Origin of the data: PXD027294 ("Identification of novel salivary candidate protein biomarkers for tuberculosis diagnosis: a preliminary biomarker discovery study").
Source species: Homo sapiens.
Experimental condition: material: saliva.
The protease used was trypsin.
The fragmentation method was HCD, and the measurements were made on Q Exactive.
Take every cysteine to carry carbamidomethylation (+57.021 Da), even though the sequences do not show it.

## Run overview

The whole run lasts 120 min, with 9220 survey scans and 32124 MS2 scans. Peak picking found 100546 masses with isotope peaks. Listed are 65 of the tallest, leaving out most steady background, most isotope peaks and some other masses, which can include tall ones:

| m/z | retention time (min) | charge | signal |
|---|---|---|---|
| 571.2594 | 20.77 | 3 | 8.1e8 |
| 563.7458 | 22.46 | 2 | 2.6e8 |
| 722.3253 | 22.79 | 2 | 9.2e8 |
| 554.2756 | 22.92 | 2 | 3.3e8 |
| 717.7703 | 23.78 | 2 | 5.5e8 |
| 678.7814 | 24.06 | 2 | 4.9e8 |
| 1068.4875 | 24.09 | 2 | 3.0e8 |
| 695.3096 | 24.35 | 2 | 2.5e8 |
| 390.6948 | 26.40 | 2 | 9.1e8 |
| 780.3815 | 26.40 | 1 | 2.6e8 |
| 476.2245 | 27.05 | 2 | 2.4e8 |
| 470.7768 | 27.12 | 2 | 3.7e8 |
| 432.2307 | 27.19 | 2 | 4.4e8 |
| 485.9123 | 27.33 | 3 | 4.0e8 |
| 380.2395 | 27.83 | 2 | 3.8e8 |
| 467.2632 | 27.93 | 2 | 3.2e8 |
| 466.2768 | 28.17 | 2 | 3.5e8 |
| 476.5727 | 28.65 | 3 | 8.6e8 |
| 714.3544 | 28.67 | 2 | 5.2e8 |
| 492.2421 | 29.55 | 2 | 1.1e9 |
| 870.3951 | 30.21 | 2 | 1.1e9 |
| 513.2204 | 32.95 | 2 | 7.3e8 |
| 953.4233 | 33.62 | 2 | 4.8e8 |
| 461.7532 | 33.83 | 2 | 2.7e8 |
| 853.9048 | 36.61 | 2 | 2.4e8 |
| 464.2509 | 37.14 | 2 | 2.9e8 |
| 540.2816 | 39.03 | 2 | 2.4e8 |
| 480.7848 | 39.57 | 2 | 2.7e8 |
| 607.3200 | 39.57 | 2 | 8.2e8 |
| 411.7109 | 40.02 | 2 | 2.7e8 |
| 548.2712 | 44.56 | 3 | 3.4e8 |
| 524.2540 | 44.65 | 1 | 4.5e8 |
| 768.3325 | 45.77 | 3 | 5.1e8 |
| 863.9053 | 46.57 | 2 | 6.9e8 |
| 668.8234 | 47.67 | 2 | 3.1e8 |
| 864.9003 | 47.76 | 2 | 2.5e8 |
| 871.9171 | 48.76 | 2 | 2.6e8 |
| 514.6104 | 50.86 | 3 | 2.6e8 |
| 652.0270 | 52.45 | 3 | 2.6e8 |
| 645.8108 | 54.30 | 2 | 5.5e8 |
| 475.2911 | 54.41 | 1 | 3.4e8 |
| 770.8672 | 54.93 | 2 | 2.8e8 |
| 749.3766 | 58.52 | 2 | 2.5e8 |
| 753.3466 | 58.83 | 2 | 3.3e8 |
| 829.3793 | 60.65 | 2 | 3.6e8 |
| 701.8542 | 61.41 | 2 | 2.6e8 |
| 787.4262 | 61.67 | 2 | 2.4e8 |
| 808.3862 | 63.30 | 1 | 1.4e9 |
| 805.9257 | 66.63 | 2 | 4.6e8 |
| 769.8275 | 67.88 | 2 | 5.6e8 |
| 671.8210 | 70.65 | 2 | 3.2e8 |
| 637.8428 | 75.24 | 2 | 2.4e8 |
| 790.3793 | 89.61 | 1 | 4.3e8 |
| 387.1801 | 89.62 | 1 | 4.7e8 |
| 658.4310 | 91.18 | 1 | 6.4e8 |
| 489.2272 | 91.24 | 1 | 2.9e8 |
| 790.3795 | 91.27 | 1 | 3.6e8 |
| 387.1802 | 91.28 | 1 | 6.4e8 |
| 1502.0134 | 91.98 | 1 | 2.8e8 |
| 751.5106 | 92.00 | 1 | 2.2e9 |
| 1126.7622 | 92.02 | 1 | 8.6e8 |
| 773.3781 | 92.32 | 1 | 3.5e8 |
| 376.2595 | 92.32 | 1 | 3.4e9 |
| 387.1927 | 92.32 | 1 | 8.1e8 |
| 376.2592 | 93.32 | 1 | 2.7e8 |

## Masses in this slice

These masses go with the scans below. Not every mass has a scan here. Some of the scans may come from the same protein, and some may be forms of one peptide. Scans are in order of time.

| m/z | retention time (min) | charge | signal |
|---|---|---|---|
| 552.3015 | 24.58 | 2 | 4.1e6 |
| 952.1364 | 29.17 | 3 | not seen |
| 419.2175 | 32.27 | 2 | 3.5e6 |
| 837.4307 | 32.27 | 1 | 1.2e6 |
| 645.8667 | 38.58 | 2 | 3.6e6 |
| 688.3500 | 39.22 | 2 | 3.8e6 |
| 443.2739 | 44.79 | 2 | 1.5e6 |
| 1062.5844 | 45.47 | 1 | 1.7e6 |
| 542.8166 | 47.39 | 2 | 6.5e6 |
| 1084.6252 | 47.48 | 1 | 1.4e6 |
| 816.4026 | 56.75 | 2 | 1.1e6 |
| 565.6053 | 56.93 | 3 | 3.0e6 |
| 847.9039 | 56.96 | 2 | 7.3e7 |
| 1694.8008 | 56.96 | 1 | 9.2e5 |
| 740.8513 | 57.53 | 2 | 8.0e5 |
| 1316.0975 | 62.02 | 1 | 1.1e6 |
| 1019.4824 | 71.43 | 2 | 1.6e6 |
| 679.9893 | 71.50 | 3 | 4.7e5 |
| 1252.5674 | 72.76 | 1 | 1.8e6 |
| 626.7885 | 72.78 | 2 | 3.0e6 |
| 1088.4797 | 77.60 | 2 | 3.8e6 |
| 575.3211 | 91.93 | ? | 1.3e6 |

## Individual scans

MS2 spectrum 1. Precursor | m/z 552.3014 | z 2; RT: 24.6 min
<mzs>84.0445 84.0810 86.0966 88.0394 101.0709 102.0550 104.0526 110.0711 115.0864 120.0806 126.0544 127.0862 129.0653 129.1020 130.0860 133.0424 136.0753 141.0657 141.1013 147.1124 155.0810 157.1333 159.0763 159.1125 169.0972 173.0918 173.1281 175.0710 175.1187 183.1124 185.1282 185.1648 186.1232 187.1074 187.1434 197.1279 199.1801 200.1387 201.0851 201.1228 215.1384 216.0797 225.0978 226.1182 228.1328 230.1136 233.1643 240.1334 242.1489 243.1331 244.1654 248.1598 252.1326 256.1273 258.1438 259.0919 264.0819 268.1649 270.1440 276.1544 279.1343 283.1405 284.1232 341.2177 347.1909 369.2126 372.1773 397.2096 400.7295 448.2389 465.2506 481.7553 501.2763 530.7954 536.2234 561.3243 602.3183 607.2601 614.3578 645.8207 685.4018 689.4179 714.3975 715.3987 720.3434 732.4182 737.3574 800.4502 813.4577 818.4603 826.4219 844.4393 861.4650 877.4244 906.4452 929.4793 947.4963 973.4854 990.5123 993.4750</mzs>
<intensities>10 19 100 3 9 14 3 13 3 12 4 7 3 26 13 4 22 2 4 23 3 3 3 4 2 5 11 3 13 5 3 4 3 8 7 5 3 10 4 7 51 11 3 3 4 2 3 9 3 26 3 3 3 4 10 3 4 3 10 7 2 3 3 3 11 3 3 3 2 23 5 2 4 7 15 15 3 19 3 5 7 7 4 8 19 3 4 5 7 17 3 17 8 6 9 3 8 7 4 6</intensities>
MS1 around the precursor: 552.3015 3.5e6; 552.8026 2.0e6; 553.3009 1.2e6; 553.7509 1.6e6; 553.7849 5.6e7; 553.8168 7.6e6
Assignment: LEEK(carb)LTAEK (confidence 85%); (carb)-LEEKLTAEK (confidence 5%)
Source protein: Serpin B3 (SERPINB3, P29508) (or a close relative)
Marked peaks, taking the likeliest candidate: 84.04 [E-18 immonium], 84.08 [K-17 immonium], 86.10 [L/I immonium], 102.06 [E immonium], 129.10 [y(1)-18], 130.09 [y(1)-17], 147.11 [y(1)], 215.14 [a(2)], 243.13 [b(2)], 258.14 [y(2)-18], 276.15 [y(2)], 347.19 [y(3)], 372.18 [b(3)], 448.24 [y(4)], 561.32 [y(5)], 715.40 [y(6)-17], 732.42 [y(6)], 844.44 [y(7)-17], 861.47 [y(7)], 973.49 [y(8)-17], 990.51 [y(8)]

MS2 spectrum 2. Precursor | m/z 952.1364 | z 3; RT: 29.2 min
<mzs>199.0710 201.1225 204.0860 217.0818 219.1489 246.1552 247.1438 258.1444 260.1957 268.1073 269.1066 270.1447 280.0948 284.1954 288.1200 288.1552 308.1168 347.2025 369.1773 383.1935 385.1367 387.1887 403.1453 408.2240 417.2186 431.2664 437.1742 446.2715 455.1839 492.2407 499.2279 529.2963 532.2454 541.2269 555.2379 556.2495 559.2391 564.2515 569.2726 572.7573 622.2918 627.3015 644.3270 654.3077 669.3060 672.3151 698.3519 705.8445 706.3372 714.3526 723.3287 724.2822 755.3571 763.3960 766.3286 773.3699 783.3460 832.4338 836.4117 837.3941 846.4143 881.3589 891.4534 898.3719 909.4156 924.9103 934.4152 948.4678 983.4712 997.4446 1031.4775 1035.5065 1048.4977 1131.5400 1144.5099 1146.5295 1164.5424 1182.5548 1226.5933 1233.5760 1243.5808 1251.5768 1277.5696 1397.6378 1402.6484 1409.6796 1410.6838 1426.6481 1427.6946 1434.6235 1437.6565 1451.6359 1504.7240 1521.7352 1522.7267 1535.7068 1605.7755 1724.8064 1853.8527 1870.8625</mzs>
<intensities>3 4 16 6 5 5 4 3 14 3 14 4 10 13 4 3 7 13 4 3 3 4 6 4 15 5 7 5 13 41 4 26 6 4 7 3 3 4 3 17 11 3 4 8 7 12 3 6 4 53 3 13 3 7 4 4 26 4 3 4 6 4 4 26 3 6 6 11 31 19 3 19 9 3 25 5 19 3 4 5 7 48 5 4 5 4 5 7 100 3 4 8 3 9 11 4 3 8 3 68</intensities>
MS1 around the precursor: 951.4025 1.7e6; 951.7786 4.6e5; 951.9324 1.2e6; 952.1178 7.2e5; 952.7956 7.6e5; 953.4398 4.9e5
Assignment: unassigned

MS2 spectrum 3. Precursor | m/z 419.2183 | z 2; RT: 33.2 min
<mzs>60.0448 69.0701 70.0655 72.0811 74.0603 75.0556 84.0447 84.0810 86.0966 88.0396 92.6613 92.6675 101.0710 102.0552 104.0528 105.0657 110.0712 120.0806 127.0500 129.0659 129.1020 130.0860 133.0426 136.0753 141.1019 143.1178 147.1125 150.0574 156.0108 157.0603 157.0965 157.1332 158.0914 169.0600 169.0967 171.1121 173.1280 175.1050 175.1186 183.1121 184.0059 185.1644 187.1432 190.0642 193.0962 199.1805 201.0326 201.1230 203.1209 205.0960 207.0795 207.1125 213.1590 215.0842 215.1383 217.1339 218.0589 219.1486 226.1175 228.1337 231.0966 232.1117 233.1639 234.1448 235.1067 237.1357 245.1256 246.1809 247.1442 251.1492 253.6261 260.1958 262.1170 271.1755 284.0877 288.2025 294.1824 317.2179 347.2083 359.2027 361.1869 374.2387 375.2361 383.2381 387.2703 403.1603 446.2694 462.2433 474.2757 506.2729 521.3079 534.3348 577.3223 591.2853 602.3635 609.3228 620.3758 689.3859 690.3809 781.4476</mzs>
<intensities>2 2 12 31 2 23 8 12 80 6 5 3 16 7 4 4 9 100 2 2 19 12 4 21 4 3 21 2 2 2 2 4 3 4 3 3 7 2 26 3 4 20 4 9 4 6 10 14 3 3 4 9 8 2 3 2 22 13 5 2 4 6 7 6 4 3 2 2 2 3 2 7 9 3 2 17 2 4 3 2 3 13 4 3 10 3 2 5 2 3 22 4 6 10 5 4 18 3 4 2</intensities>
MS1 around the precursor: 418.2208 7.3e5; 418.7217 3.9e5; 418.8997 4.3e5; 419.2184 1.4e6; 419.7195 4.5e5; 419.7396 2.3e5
Assignment: GCVFGGLK (confidence 99%)
Source protein: All-trans-retinol dehydrogenase [NAD(+)] ADH7 (ADH7, P40394)
Marked peaks: 72.08 [V immonium], 84.08 [K-17 immonium], 86.10 [L/I immonium], 120.08 [F immonium], 129.10 [y(1)-18], 130.09 [y(1)-17], 133.04 [C(cam) immonium], 143.12 [internal GL-28], 147.11 [y(1)], 171.11 [internal GL], 190.06 [a(2)], 205.10 [internal FG], 218.06 [b(2)], 219.15 [internal VF-28], 228.13 [internal GGL], 247.14 [internal VF], 260.20 [y(2)], 262.12 [internal FGG], 317.22 [y(3)], 361.19 [internal VFGG], 374.24 [y(4)], 521.31 [y(5)], 620.38 [y(6)]

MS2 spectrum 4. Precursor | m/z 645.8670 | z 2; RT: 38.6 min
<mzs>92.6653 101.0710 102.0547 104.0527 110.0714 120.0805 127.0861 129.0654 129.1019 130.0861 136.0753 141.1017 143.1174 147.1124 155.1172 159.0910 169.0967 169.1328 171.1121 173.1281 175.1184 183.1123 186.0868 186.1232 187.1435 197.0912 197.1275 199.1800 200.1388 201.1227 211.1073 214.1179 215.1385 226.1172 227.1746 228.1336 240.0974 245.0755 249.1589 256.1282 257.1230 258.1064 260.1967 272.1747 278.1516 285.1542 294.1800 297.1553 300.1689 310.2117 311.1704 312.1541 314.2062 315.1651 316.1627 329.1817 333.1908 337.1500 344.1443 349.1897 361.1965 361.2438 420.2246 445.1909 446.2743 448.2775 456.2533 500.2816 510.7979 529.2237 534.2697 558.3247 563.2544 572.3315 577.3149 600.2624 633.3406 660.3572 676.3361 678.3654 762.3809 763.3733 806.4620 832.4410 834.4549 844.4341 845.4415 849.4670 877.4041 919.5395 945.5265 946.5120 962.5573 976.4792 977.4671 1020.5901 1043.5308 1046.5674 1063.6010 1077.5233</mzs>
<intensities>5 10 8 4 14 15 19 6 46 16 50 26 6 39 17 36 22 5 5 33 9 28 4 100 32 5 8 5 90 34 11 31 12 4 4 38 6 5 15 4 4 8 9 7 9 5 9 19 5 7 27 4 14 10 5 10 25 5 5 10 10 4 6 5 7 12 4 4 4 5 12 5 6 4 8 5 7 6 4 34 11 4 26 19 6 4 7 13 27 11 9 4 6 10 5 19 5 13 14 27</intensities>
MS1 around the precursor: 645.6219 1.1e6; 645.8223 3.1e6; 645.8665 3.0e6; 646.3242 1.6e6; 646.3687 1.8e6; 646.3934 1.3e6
Assignment: NLTIK(carb)TESTLK (confidence 90%)
Source protein: Fatty acid-binding protein 5 (FABP5, Q01469) (or a close relative)
Marked peaks: 102.05 [E immonium], 129.10 [y(1)-18], 130.09 [y(1)-17], 147.11 [y(1)], 200.14 [a(2)], 211.11 [b(2)-17], 228.13 [b(2)], 260.20 [y(2)], 311.17 [b(3)-18], 312.15 [b(3)-17], 329.18 [b(3)], 361.24 [y(3)], 448.28 [y(4)], 577.31 [y(5)], 660.36 [y(6)-18], 678.37 [y(6)], 832.44 [y(7)-17], 849.47 [y(7)], 945.53 [y(8)-17], 962.56 [y(8)], 1046.57 [y(9)-17], 1063.60 [y(9)]

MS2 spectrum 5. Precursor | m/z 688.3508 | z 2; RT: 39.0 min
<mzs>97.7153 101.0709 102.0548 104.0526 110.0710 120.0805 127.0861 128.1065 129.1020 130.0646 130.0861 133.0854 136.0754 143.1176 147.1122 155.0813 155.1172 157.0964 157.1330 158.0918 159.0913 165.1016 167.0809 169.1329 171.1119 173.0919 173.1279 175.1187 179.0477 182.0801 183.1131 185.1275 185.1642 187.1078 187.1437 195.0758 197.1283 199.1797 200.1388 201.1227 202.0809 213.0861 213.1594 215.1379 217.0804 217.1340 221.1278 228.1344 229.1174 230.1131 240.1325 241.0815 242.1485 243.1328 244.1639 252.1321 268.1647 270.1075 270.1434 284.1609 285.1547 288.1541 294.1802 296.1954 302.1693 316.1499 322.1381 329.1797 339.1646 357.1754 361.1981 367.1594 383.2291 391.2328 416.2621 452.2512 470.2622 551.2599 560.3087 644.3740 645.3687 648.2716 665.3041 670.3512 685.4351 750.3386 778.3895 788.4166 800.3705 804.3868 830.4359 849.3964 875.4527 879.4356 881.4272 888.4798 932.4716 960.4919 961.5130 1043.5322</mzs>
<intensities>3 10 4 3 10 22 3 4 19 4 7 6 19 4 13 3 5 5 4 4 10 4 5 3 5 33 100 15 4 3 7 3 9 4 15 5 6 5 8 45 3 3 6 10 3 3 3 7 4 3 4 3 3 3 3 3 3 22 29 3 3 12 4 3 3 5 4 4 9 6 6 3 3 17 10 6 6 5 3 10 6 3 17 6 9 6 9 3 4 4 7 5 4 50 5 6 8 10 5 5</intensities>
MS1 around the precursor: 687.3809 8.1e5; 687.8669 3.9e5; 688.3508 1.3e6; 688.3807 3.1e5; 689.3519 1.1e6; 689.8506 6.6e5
Assignment: ISGWGSTSSPQLR (confidence 99%)
Source protein: Kallikrein-11 (KLK11, Q9UBX7)
Marked peaks: 101.07 [Q immonium], 158.09 [y(1)-17], 159.09 [W immonium], 173.13 [a(2)], 175.12 [y(1)], 183.11 [b(2)-18], 201.12 [b(2)], 240.13 [b(3)-18], 416.26 [y(3)], 551.26 [y(10)-17^2], 670.35 [y(6)-17], 788.42 [y(7)], 875.45 [y(8)], 932.47 [y(9)]

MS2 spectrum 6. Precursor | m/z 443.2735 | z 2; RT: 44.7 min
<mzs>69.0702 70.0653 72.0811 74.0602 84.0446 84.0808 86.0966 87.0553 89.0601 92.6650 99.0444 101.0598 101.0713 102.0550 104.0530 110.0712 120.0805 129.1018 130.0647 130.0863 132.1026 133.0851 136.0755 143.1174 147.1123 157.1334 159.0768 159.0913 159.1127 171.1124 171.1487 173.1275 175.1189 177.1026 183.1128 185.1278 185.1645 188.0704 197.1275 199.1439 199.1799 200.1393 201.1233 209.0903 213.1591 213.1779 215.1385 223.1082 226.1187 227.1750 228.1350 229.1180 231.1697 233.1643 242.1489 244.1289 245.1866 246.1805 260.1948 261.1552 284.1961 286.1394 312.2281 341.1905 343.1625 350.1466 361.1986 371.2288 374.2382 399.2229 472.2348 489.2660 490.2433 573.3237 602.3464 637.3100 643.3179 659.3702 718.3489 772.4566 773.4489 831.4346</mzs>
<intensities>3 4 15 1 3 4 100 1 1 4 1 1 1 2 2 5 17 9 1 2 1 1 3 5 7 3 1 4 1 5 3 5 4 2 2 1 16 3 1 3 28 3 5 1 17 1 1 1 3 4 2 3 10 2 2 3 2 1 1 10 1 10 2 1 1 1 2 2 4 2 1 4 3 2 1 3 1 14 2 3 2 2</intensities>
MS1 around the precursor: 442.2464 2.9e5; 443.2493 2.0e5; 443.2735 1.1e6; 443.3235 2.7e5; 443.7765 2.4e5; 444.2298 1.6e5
Assignment: IIGIDLNK (confidence 99%)
Source protein: All-trans-retinol dehydrogenase [NAD(+)] ADH7 (ADH7, P40394)
Marked peaks: 84.08 [K-17 immonium], 86.10 [L/I immonium], 87.06 [N immonium], 129.10 [y(1)-18], 130.09 [y(1)-17], 143.12 [internal IG-28], 147.11 [y(1)], 171.11 [internal IG], 199.18 [a(2)], 200.14 [internal LN-28], 201.12 [internal ID-28], 227.18 [b(2)], 228.14 [internal LN], 229.12 [internal ID], 244.13 [y(2)-17], 261.16 [y(2)], 284.20 [b(3)], 286.14 [internal GID], 343.16 [internal DLN], 374.24 [y(3)], 399.22 [internal IGID], 472.23 [y(4)-17], 489.27 [y(4)], 602.35 [y(5)], 659.37 [y(6)], 772.46 [y(7)]

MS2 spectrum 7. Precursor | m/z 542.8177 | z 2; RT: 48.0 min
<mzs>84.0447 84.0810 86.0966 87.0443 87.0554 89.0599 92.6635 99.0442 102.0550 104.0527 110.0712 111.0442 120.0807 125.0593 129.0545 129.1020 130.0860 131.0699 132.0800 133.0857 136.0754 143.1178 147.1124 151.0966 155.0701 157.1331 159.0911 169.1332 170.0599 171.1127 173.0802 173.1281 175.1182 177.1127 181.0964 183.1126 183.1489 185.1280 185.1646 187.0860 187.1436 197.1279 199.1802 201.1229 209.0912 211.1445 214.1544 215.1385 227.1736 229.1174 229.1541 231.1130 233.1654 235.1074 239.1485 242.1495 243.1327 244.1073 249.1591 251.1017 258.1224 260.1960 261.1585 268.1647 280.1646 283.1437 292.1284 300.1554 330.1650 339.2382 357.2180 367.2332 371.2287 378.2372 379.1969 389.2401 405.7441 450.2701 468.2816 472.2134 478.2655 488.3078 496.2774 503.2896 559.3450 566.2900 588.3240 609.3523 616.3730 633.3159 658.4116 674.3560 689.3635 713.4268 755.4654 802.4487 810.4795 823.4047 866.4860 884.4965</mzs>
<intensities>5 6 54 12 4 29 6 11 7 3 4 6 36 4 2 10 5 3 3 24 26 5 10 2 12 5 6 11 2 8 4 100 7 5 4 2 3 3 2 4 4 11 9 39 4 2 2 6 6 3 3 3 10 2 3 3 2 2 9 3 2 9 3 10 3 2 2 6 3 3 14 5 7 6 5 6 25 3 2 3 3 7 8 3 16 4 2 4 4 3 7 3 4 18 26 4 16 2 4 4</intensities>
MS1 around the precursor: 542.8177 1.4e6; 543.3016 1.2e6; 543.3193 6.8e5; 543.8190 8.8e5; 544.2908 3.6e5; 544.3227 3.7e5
Assignment: SLEPVAVELK (confidence 99%)
Source protein: Phosphoglycerate kinase 1 (PGK1, P00558)
Marked peaks: 84.04 [E-18 immonium], 84.08 [K-17 immonium], 86.10 [L/I immonium], 102.06 [E immonium], 129.10 [y(1)-18], 130.09 [y(1)-17], 147.11 [y(1)], 173.13 [a(2)], 183.11 [b(2)-18], 201.12 [b(2)], 260.20 [y(2)], 268.16 [internal PVA], 300.16 [internal AVE], 330.17 [b(3)], 367.23 [internal PVAV], 371.23 [y(3)-18], 378.24 [y(7)^2], 389.24 [y(3)], 488.31 [y(4)], 496.28 [internal PVAVE], 559.35 [y(5)], 658.41 [y(6)], 755.47 [y(7)]

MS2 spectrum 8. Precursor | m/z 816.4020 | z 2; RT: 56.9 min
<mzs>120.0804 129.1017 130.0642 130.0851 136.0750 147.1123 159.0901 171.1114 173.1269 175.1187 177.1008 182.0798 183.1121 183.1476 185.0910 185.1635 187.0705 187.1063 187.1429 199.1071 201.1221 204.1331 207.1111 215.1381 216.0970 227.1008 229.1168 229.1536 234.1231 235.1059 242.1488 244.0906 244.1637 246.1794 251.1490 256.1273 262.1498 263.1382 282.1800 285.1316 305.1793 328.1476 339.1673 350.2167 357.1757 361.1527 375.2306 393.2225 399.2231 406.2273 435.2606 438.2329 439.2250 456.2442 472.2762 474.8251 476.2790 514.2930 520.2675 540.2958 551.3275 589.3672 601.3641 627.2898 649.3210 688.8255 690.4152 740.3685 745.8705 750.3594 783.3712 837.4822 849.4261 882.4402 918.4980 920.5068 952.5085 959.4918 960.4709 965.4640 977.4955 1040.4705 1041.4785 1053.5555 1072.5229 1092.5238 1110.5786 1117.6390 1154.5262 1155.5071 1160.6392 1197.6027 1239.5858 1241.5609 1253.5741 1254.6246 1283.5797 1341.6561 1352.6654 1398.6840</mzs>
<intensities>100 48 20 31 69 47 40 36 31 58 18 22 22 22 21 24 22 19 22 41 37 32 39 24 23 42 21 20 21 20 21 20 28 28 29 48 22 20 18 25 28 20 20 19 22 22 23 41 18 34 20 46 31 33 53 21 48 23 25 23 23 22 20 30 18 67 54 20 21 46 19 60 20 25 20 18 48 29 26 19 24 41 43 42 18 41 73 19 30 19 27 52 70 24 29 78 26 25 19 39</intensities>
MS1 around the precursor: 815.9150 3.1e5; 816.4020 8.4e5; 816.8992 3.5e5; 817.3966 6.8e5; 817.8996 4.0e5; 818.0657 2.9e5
Assignment: (carb)-VLHFDQVTENTTGK (confidence 85%)
Source protein: Serpin B3 (SERPINB3, P29508)
Marked peaks: 120.08 [F immonium], 129.10 [y(1)-18], 130.09 [y(1)-17], 147.11 [y(1)], 187.11 [y(2)-17], 204.13 [y(2)], 305.18 [y(3)], 393.22 [b(3)], 406.23 [y(4)], 520.27 [y(5)], 540.30 [b(4)], 649.32 [y(6)], 688.83 [y(12)^2], 750.36 [y(7)], 783.37 [b(6)], 849.43 [y(8)], 882.44 [b(7)], 959.49 [y(9)-18], 960.47 [y(9)-17], 977.50 [y(9)], 1092.52 [y(10)], 1239.59 [y(11)]

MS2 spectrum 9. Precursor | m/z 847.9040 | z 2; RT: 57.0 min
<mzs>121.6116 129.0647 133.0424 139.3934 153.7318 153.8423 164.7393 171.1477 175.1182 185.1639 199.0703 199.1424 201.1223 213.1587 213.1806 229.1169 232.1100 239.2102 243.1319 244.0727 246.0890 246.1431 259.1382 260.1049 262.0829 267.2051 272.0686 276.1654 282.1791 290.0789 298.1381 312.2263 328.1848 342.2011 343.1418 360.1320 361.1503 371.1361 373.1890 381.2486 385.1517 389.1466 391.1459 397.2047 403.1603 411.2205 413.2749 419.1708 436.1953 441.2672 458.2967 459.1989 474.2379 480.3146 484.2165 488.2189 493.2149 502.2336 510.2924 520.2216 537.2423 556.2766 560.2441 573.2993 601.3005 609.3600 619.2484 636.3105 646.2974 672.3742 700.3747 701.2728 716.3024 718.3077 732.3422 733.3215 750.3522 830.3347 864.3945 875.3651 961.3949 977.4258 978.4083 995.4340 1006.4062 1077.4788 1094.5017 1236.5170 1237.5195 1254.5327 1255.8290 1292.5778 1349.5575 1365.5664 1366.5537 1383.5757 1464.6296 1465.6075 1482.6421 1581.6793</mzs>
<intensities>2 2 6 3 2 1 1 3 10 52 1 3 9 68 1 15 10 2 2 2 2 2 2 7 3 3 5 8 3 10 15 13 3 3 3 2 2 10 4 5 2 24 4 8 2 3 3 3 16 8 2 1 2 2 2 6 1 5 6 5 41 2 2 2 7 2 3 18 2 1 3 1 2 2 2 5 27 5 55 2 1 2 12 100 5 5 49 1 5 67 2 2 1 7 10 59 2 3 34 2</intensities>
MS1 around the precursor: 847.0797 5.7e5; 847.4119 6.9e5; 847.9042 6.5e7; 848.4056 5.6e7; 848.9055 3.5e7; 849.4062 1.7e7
Assignment: LVVECVMNNVTCTR (confidence 99%)
Source protein: Fatty acid-binding protein 5 (FABP5, Q01469)
Marked peaks: 133.04 [C(cam) immonium], 171.15 [internal VV-28], 175.12 [y(1)], 185.16 [a(2)], 199.14 [internal VV], 201.12 [internal VT], 213.16 [b(2)], 229.12 [internal VE], 232.11 [internal CV-28], 244.07 [internal TC-18], 246.09 [internal MN], 259.14 [y(2)-17], 260.10 [internal CV], 262.08 [internal TC], 272.07 [internal EC-18], 276.17 [y(2)], 290.08 [internal EC], 312.23 [b(3)], 328.18 [internal VVE], 343.14 [internal VTC-18], 360.13 [internal MNN], 361.15 [internal VTC], 371.14 [internal VEC-18], 389.15 [internal VEC], 391.15 [internal CVM], 413.27 [a(4)], 419.17 [y(3)-17], 436.20 [y(3)], 441.27 [b(4)], 459.20 [internal VMNN], 537.24 [y(4)], 573.30 [a(5)], 601.30 [b(5)], 636.31 [y(5)], 732.34 [y(6)-18], 733.32 [y(6)-17], 750.35 [y(6)], 864.39 [y(7)], 977.43 [y(8)-18], 978.41 [y(8)-17], 995.43 [y(8)], 1077.48 [y(9)-17], 1094.50 [y(9)], 1236.52 [y(10)-18], 1254.53 [y(10)], 1365.57 [y(11)-18], 1366.55 [y(11)-17], 1383.58 [y(11)], 1464.63 [y(12)-18], 1465.61 [y(12)-17], 1482.64 [y(12)]

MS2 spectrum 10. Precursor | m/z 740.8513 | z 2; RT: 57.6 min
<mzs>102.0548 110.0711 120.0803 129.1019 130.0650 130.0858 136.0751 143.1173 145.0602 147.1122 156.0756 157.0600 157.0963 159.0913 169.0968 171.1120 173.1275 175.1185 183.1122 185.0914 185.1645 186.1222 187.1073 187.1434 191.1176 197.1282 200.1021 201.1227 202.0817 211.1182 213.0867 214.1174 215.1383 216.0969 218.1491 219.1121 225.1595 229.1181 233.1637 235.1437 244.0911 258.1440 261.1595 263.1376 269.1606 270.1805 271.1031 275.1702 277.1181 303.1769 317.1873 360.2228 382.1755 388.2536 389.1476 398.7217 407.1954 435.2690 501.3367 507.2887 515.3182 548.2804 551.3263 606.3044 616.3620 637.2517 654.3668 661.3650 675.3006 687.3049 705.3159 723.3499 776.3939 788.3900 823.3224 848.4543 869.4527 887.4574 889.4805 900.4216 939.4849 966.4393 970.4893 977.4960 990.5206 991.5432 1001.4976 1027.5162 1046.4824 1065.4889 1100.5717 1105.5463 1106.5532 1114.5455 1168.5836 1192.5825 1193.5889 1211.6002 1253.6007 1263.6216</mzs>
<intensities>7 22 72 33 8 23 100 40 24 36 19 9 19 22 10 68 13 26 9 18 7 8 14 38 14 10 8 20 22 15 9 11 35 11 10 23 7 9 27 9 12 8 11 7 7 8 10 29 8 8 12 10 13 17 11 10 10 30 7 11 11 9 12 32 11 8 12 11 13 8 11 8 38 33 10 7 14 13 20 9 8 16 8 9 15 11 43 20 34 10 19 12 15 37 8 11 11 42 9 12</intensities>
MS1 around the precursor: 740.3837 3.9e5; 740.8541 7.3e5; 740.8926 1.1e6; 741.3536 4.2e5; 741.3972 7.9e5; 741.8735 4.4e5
Assignment: SGGSSDTICDLLGAK (confidence 99%)
Source protein: Cytosolic purine 5'-nucleotidase (NT5C2, P49902)
Marked peaks: 129.10 [y(1)-18], 130.09 [y(1)-17], 145.06 [b(2)], 147.11 [y(1)], 201.12 [y(2)-17], 202.08 [b(3)], 218.15 [y(2)], 258.14 [y(3)-17], 271.10 [b(4)-18], 275.17 [y(3)], 388.25 [y(4)], 501.34 [y(5)], 616.36 [y(6)], 776.39 [y(7)], 889.48 [y(8)], 990.52 [y(9)], 1105.55 [y(10)], 1106.55 [y(10) isotope], 1192.58 [y(11)], 1193.59 [y(11) isotope]

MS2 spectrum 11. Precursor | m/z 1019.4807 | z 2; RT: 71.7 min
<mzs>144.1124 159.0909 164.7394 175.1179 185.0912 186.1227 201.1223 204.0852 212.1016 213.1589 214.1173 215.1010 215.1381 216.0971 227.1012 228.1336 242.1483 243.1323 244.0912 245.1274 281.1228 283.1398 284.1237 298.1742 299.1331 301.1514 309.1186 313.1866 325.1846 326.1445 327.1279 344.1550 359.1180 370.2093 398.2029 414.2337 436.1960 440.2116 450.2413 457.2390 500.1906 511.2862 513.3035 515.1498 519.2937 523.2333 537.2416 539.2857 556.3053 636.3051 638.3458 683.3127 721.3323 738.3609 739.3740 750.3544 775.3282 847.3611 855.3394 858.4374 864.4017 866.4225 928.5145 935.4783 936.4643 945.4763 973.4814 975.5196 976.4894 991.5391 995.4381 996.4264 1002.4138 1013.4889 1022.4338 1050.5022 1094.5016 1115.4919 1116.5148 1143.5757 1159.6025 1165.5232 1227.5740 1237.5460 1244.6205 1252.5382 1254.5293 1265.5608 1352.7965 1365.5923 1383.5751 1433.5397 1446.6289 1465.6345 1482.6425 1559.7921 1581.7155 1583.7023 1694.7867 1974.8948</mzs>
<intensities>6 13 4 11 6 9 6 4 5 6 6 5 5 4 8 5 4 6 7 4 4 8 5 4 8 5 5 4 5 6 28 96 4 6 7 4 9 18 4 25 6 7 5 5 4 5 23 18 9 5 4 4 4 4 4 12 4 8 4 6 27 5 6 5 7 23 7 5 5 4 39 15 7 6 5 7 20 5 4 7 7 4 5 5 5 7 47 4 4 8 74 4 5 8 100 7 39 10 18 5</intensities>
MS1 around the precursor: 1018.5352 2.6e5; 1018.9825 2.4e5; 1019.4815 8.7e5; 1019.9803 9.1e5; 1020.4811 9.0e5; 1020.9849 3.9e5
Against scan 9, this peptide measures about 343.15 Da heavier. The peaks in common include that scan's y(5), y(6), y(7), y(8), y(9), y(10), y(11) and y(12). Moved by the same mass: that scan's b(2) to 556.31 (b(5) here).
Assignment: DGK(carb)LVVECVMNNVTCTR (confidence 90%)
Source protein: Fatty acid-binding protein 5 (FABP5, Q01469)
Marked peaks: 175.12 [y(1)], 186.12 [internal NV-28], 201.12 [internal VT], 213.16 [internal LV], 214.12 [internal NV], 326.14 [b(3)-18], 327.13 [b(3)-17], 344.16 [b(3)], 436.20 [y(3)], 440.21 [b(4)-17], 457.24 [b(4)], 537.24 [y(4)], 539.29 [b(5)-17], 556.31 [b(5)], 636.31 [y(5)], 638.35 [b(6)-17], 750.35 [y(6)], 847.36 [y(7)-17], 864.40 [y(7)], 995.44 [y(8)], 1094.50 [y(9)], 1254.53 [y(10)], 1383.58 [y(11)], 1482.64 [y(12)], 1581.72 [y(13)], 1694.79 [y(14)]

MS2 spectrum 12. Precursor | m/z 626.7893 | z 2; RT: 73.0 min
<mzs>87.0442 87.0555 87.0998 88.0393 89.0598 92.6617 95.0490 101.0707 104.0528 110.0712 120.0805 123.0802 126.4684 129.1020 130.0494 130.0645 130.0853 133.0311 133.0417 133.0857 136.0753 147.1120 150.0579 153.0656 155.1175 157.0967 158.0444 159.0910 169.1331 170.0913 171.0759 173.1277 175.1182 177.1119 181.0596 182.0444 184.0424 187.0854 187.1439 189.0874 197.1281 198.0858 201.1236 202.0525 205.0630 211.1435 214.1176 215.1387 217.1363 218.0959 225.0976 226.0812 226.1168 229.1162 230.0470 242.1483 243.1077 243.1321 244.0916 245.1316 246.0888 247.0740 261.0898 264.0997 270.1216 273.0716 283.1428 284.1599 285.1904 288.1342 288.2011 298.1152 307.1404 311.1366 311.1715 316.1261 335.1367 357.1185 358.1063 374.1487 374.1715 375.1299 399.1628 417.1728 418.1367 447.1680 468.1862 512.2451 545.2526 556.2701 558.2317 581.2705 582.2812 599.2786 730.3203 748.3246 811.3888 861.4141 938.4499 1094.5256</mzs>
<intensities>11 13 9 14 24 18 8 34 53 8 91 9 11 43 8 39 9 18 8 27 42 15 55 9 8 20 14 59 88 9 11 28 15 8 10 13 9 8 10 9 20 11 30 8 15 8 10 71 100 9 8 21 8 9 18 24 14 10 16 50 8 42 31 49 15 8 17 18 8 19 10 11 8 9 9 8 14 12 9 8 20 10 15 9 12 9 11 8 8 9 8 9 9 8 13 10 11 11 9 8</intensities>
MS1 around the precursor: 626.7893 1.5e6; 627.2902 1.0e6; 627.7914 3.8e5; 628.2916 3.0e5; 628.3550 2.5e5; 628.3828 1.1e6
Assignment: LMEWTSLQNM (confidence 99%)
Source protein: Serpin B3 (SERPINB3, P29508) (or a close relative)
Marked peaks: 87.06 [N immonium], 101.07 [Q immonium], 104.05 [M immonium], 150.06 [y(1)], 159.09 [W immonium], 217.14 [a(2)], 245.13 [b(2)], 246.09 [y(2)-18], 247.07 [y(2)-17], 264.10 [y(2)], 374.15 [y(3)-18], 374.17 [b(3)], 375.13 [y(3)-17], 399.16 [internal EWT-18], 417.17 [internal EWT], 447.17 [internal MEW], 730.32 [b(6)-18], 748.32 [b(6)], 861.41 [b(7)]

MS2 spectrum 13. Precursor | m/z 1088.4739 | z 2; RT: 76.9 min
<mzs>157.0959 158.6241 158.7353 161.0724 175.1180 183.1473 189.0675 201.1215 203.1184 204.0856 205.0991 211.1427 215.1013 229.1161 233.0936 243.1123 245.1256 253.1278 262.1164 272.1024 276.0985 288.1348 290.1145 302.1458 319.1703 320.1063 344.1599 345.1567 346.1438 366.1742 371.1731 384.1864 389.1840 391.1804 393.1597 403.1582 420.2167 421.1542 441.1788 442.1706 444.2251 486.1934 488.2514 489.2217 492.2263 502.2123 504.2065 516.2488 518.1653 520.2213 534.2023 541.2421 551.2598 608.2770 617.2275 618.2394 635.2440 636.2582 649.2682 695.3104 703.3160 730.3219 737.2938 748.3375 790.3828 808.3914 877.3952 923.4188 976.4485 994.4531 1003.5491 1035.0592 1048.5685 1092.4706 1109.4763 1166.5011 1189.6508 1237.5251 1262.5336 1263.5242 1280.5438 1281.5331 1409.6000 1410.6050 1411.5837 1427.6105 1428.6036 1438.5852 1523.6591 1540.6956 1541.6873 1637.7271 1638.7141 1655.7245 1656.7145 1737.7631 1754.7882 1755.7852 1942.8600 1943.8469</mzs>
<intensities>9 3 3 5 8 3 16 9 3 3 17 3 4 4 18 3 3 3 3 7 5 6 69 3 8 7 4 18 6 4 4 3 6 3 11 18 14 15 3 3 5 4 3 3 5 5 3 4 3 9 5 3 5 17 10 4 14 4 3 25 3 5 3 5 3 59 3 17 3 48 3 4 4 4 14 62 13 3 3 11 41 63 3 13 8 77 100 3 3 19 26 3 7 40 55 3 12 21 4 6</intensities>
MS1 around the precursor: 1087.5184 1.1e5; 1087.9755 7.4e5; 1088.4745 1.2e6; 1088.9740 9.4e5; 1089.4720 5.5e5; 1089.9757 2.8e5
Assignment: TMGMVDIFNGDADLSGMTGSR picked at isotope +1 (confidence 90%)
Source protein: Serpin B3 (SERPINB3, P29508)
Marked peaks: 161.07 [internal MG-28], 175.12 [y(1)], 189.07 [internal MG], 201.12 [internal LS], 205.10 [a(2)], 215.10 [internal VD], 229.12 [internal DI], 233.09 [b(2)], 245.13 [y(2)-17], 262.12 [a(3)], 272.10 [b(3)-18], 276.10 [internal SGM], 288.13 [internal GMV], 290.11 [b(3)], 302.15 [y(3)-17], 319.17 [y(3)], 320.11 [internal MGM], 389.18 [internal LSGM], 393.16 [a(4)], 403.16 [internal GMVD], 420.22 [y(4)], 421.15 [b(4)], 489.22 [y(10)-17^2], 492.23 [a(5)], 502.21 [b(5)-18], 520.22 [b(5)], 551.26 [y(5)], 608.28 [y(6)], 635.24 [b(6)], 695.31 [y(7)], 730.32 [b(7)-18], 748.34 [b(7)], 790.38 [y(8)-18], 808.39 [y(8)], 877.40 [b(8)-18], 923.42 [y(9)], 976.45 [y(10)-18], 994.45 [y(10)], 1109.48 [y(11)], 1166.50 [y(12)], 1262.53 [y(13)-18], 1263.52 [y(13)-17], 1280.54 [y(13)], 1409.60 [y(14)-18], 1410.61 [y(14)-18 isotope], 1427.61 [y(14)], 1428.60 [y(14) isotope], 1523.66 [y(15)-17], 1540.70 [y(15)], 1541.69 [y(15) isotope], 1655.72 [y(16)], 1656.71 [y(16) isotope], 1737.76 [y(17)-17], 1754.79 [y(17)], 1755.79 [y(17) isotope], 1942.86 [y(19)], 1943.85 [y(19) isotope]

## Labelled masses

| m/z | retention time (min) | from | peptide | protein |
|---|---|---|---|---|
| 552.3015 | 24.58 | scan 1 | LEEK(carb)LTAEK (site uncertain) | SERPINB3 (or a close relative) |
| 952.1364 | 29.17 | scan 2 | unknown | - |
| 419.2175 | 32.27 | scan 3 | GCVFGGLK | ADH7 |
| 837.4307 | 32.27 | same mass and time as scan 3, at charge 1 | GCVFGGLK | ADH7 |
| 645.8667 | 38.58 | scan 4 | NLTIK(carb)TESTLK | FABP5 (or a close relative) |
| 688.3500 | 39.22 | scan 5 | ISGWGSTSSPQLR | KLK11 |
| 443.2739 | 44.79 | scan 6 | IIGIDLNK | ADH7 |
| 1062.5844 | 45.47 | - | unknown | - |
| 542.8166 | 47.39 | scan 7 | SLEPVAVELK | PGK1 |
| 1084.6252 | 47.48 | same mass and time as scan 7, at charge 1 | SLEPVAVELK | PGK1 |
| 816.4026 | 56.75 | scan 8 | (carb)-VLHFDQVTENTTGK | SERPINB3 |
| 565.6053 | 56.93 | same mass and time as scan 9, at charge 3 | LVVECVMNNVTCTR | FABP5 |
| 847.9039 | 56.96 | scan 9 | LVVECVMNNVTCTR | FABP5 |
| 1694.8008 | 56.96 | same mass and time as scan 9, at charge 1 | LVVECVMNNVTCTR | FABP5 |
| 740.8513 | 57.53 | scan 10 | SGGSSDTICDLLGAK | NT5C2 |
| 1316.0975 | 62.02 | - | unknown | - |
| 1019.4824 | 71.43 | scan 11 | DGK(carb)LVVECVMNNVTCTR | FABP5 |
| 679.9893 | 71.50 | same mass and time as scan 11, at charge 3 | DGK(carb)LVVECVMNNVTCTR | FABP5 |
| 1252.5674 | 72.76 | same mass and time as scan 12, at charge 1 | LMEWTSLQNM | SERPINB3 (or a close relative) |
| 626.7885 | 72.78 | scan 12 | LMEWTSLQNM | SERPINB3 (or a close relative) |
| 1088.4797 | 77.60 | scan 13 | TMGMVDIFNGDADLSGMTGSR picked at isotope +1 | SERPINB3 |
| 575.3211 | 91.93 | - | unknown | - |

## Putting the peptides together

- Scans 1, 8, 12 and 13: 4 peptides of Serpin B3 (SERPINB3, P29508). These scans cover residues 56-69, 257-275 and 301-321 of its 390 residues. 2 of the peptides could also come from a close relative.
- Scans 3 and 6: 2 peptides of All-trans-retinol dehydrogenase [NAD(+)] ADH7 (ADH7, P40394). These scans cover residues 231-238 and 328-335 of its 386 residues.
- Scans 4, 9 and 11: 3 peptides of Fatty acid-binding protein 5 (FABP5, Q01469). These scans cover residues 51-61 and 113-129 of its 135 residues. 1 of the peptides could also come from a close relative.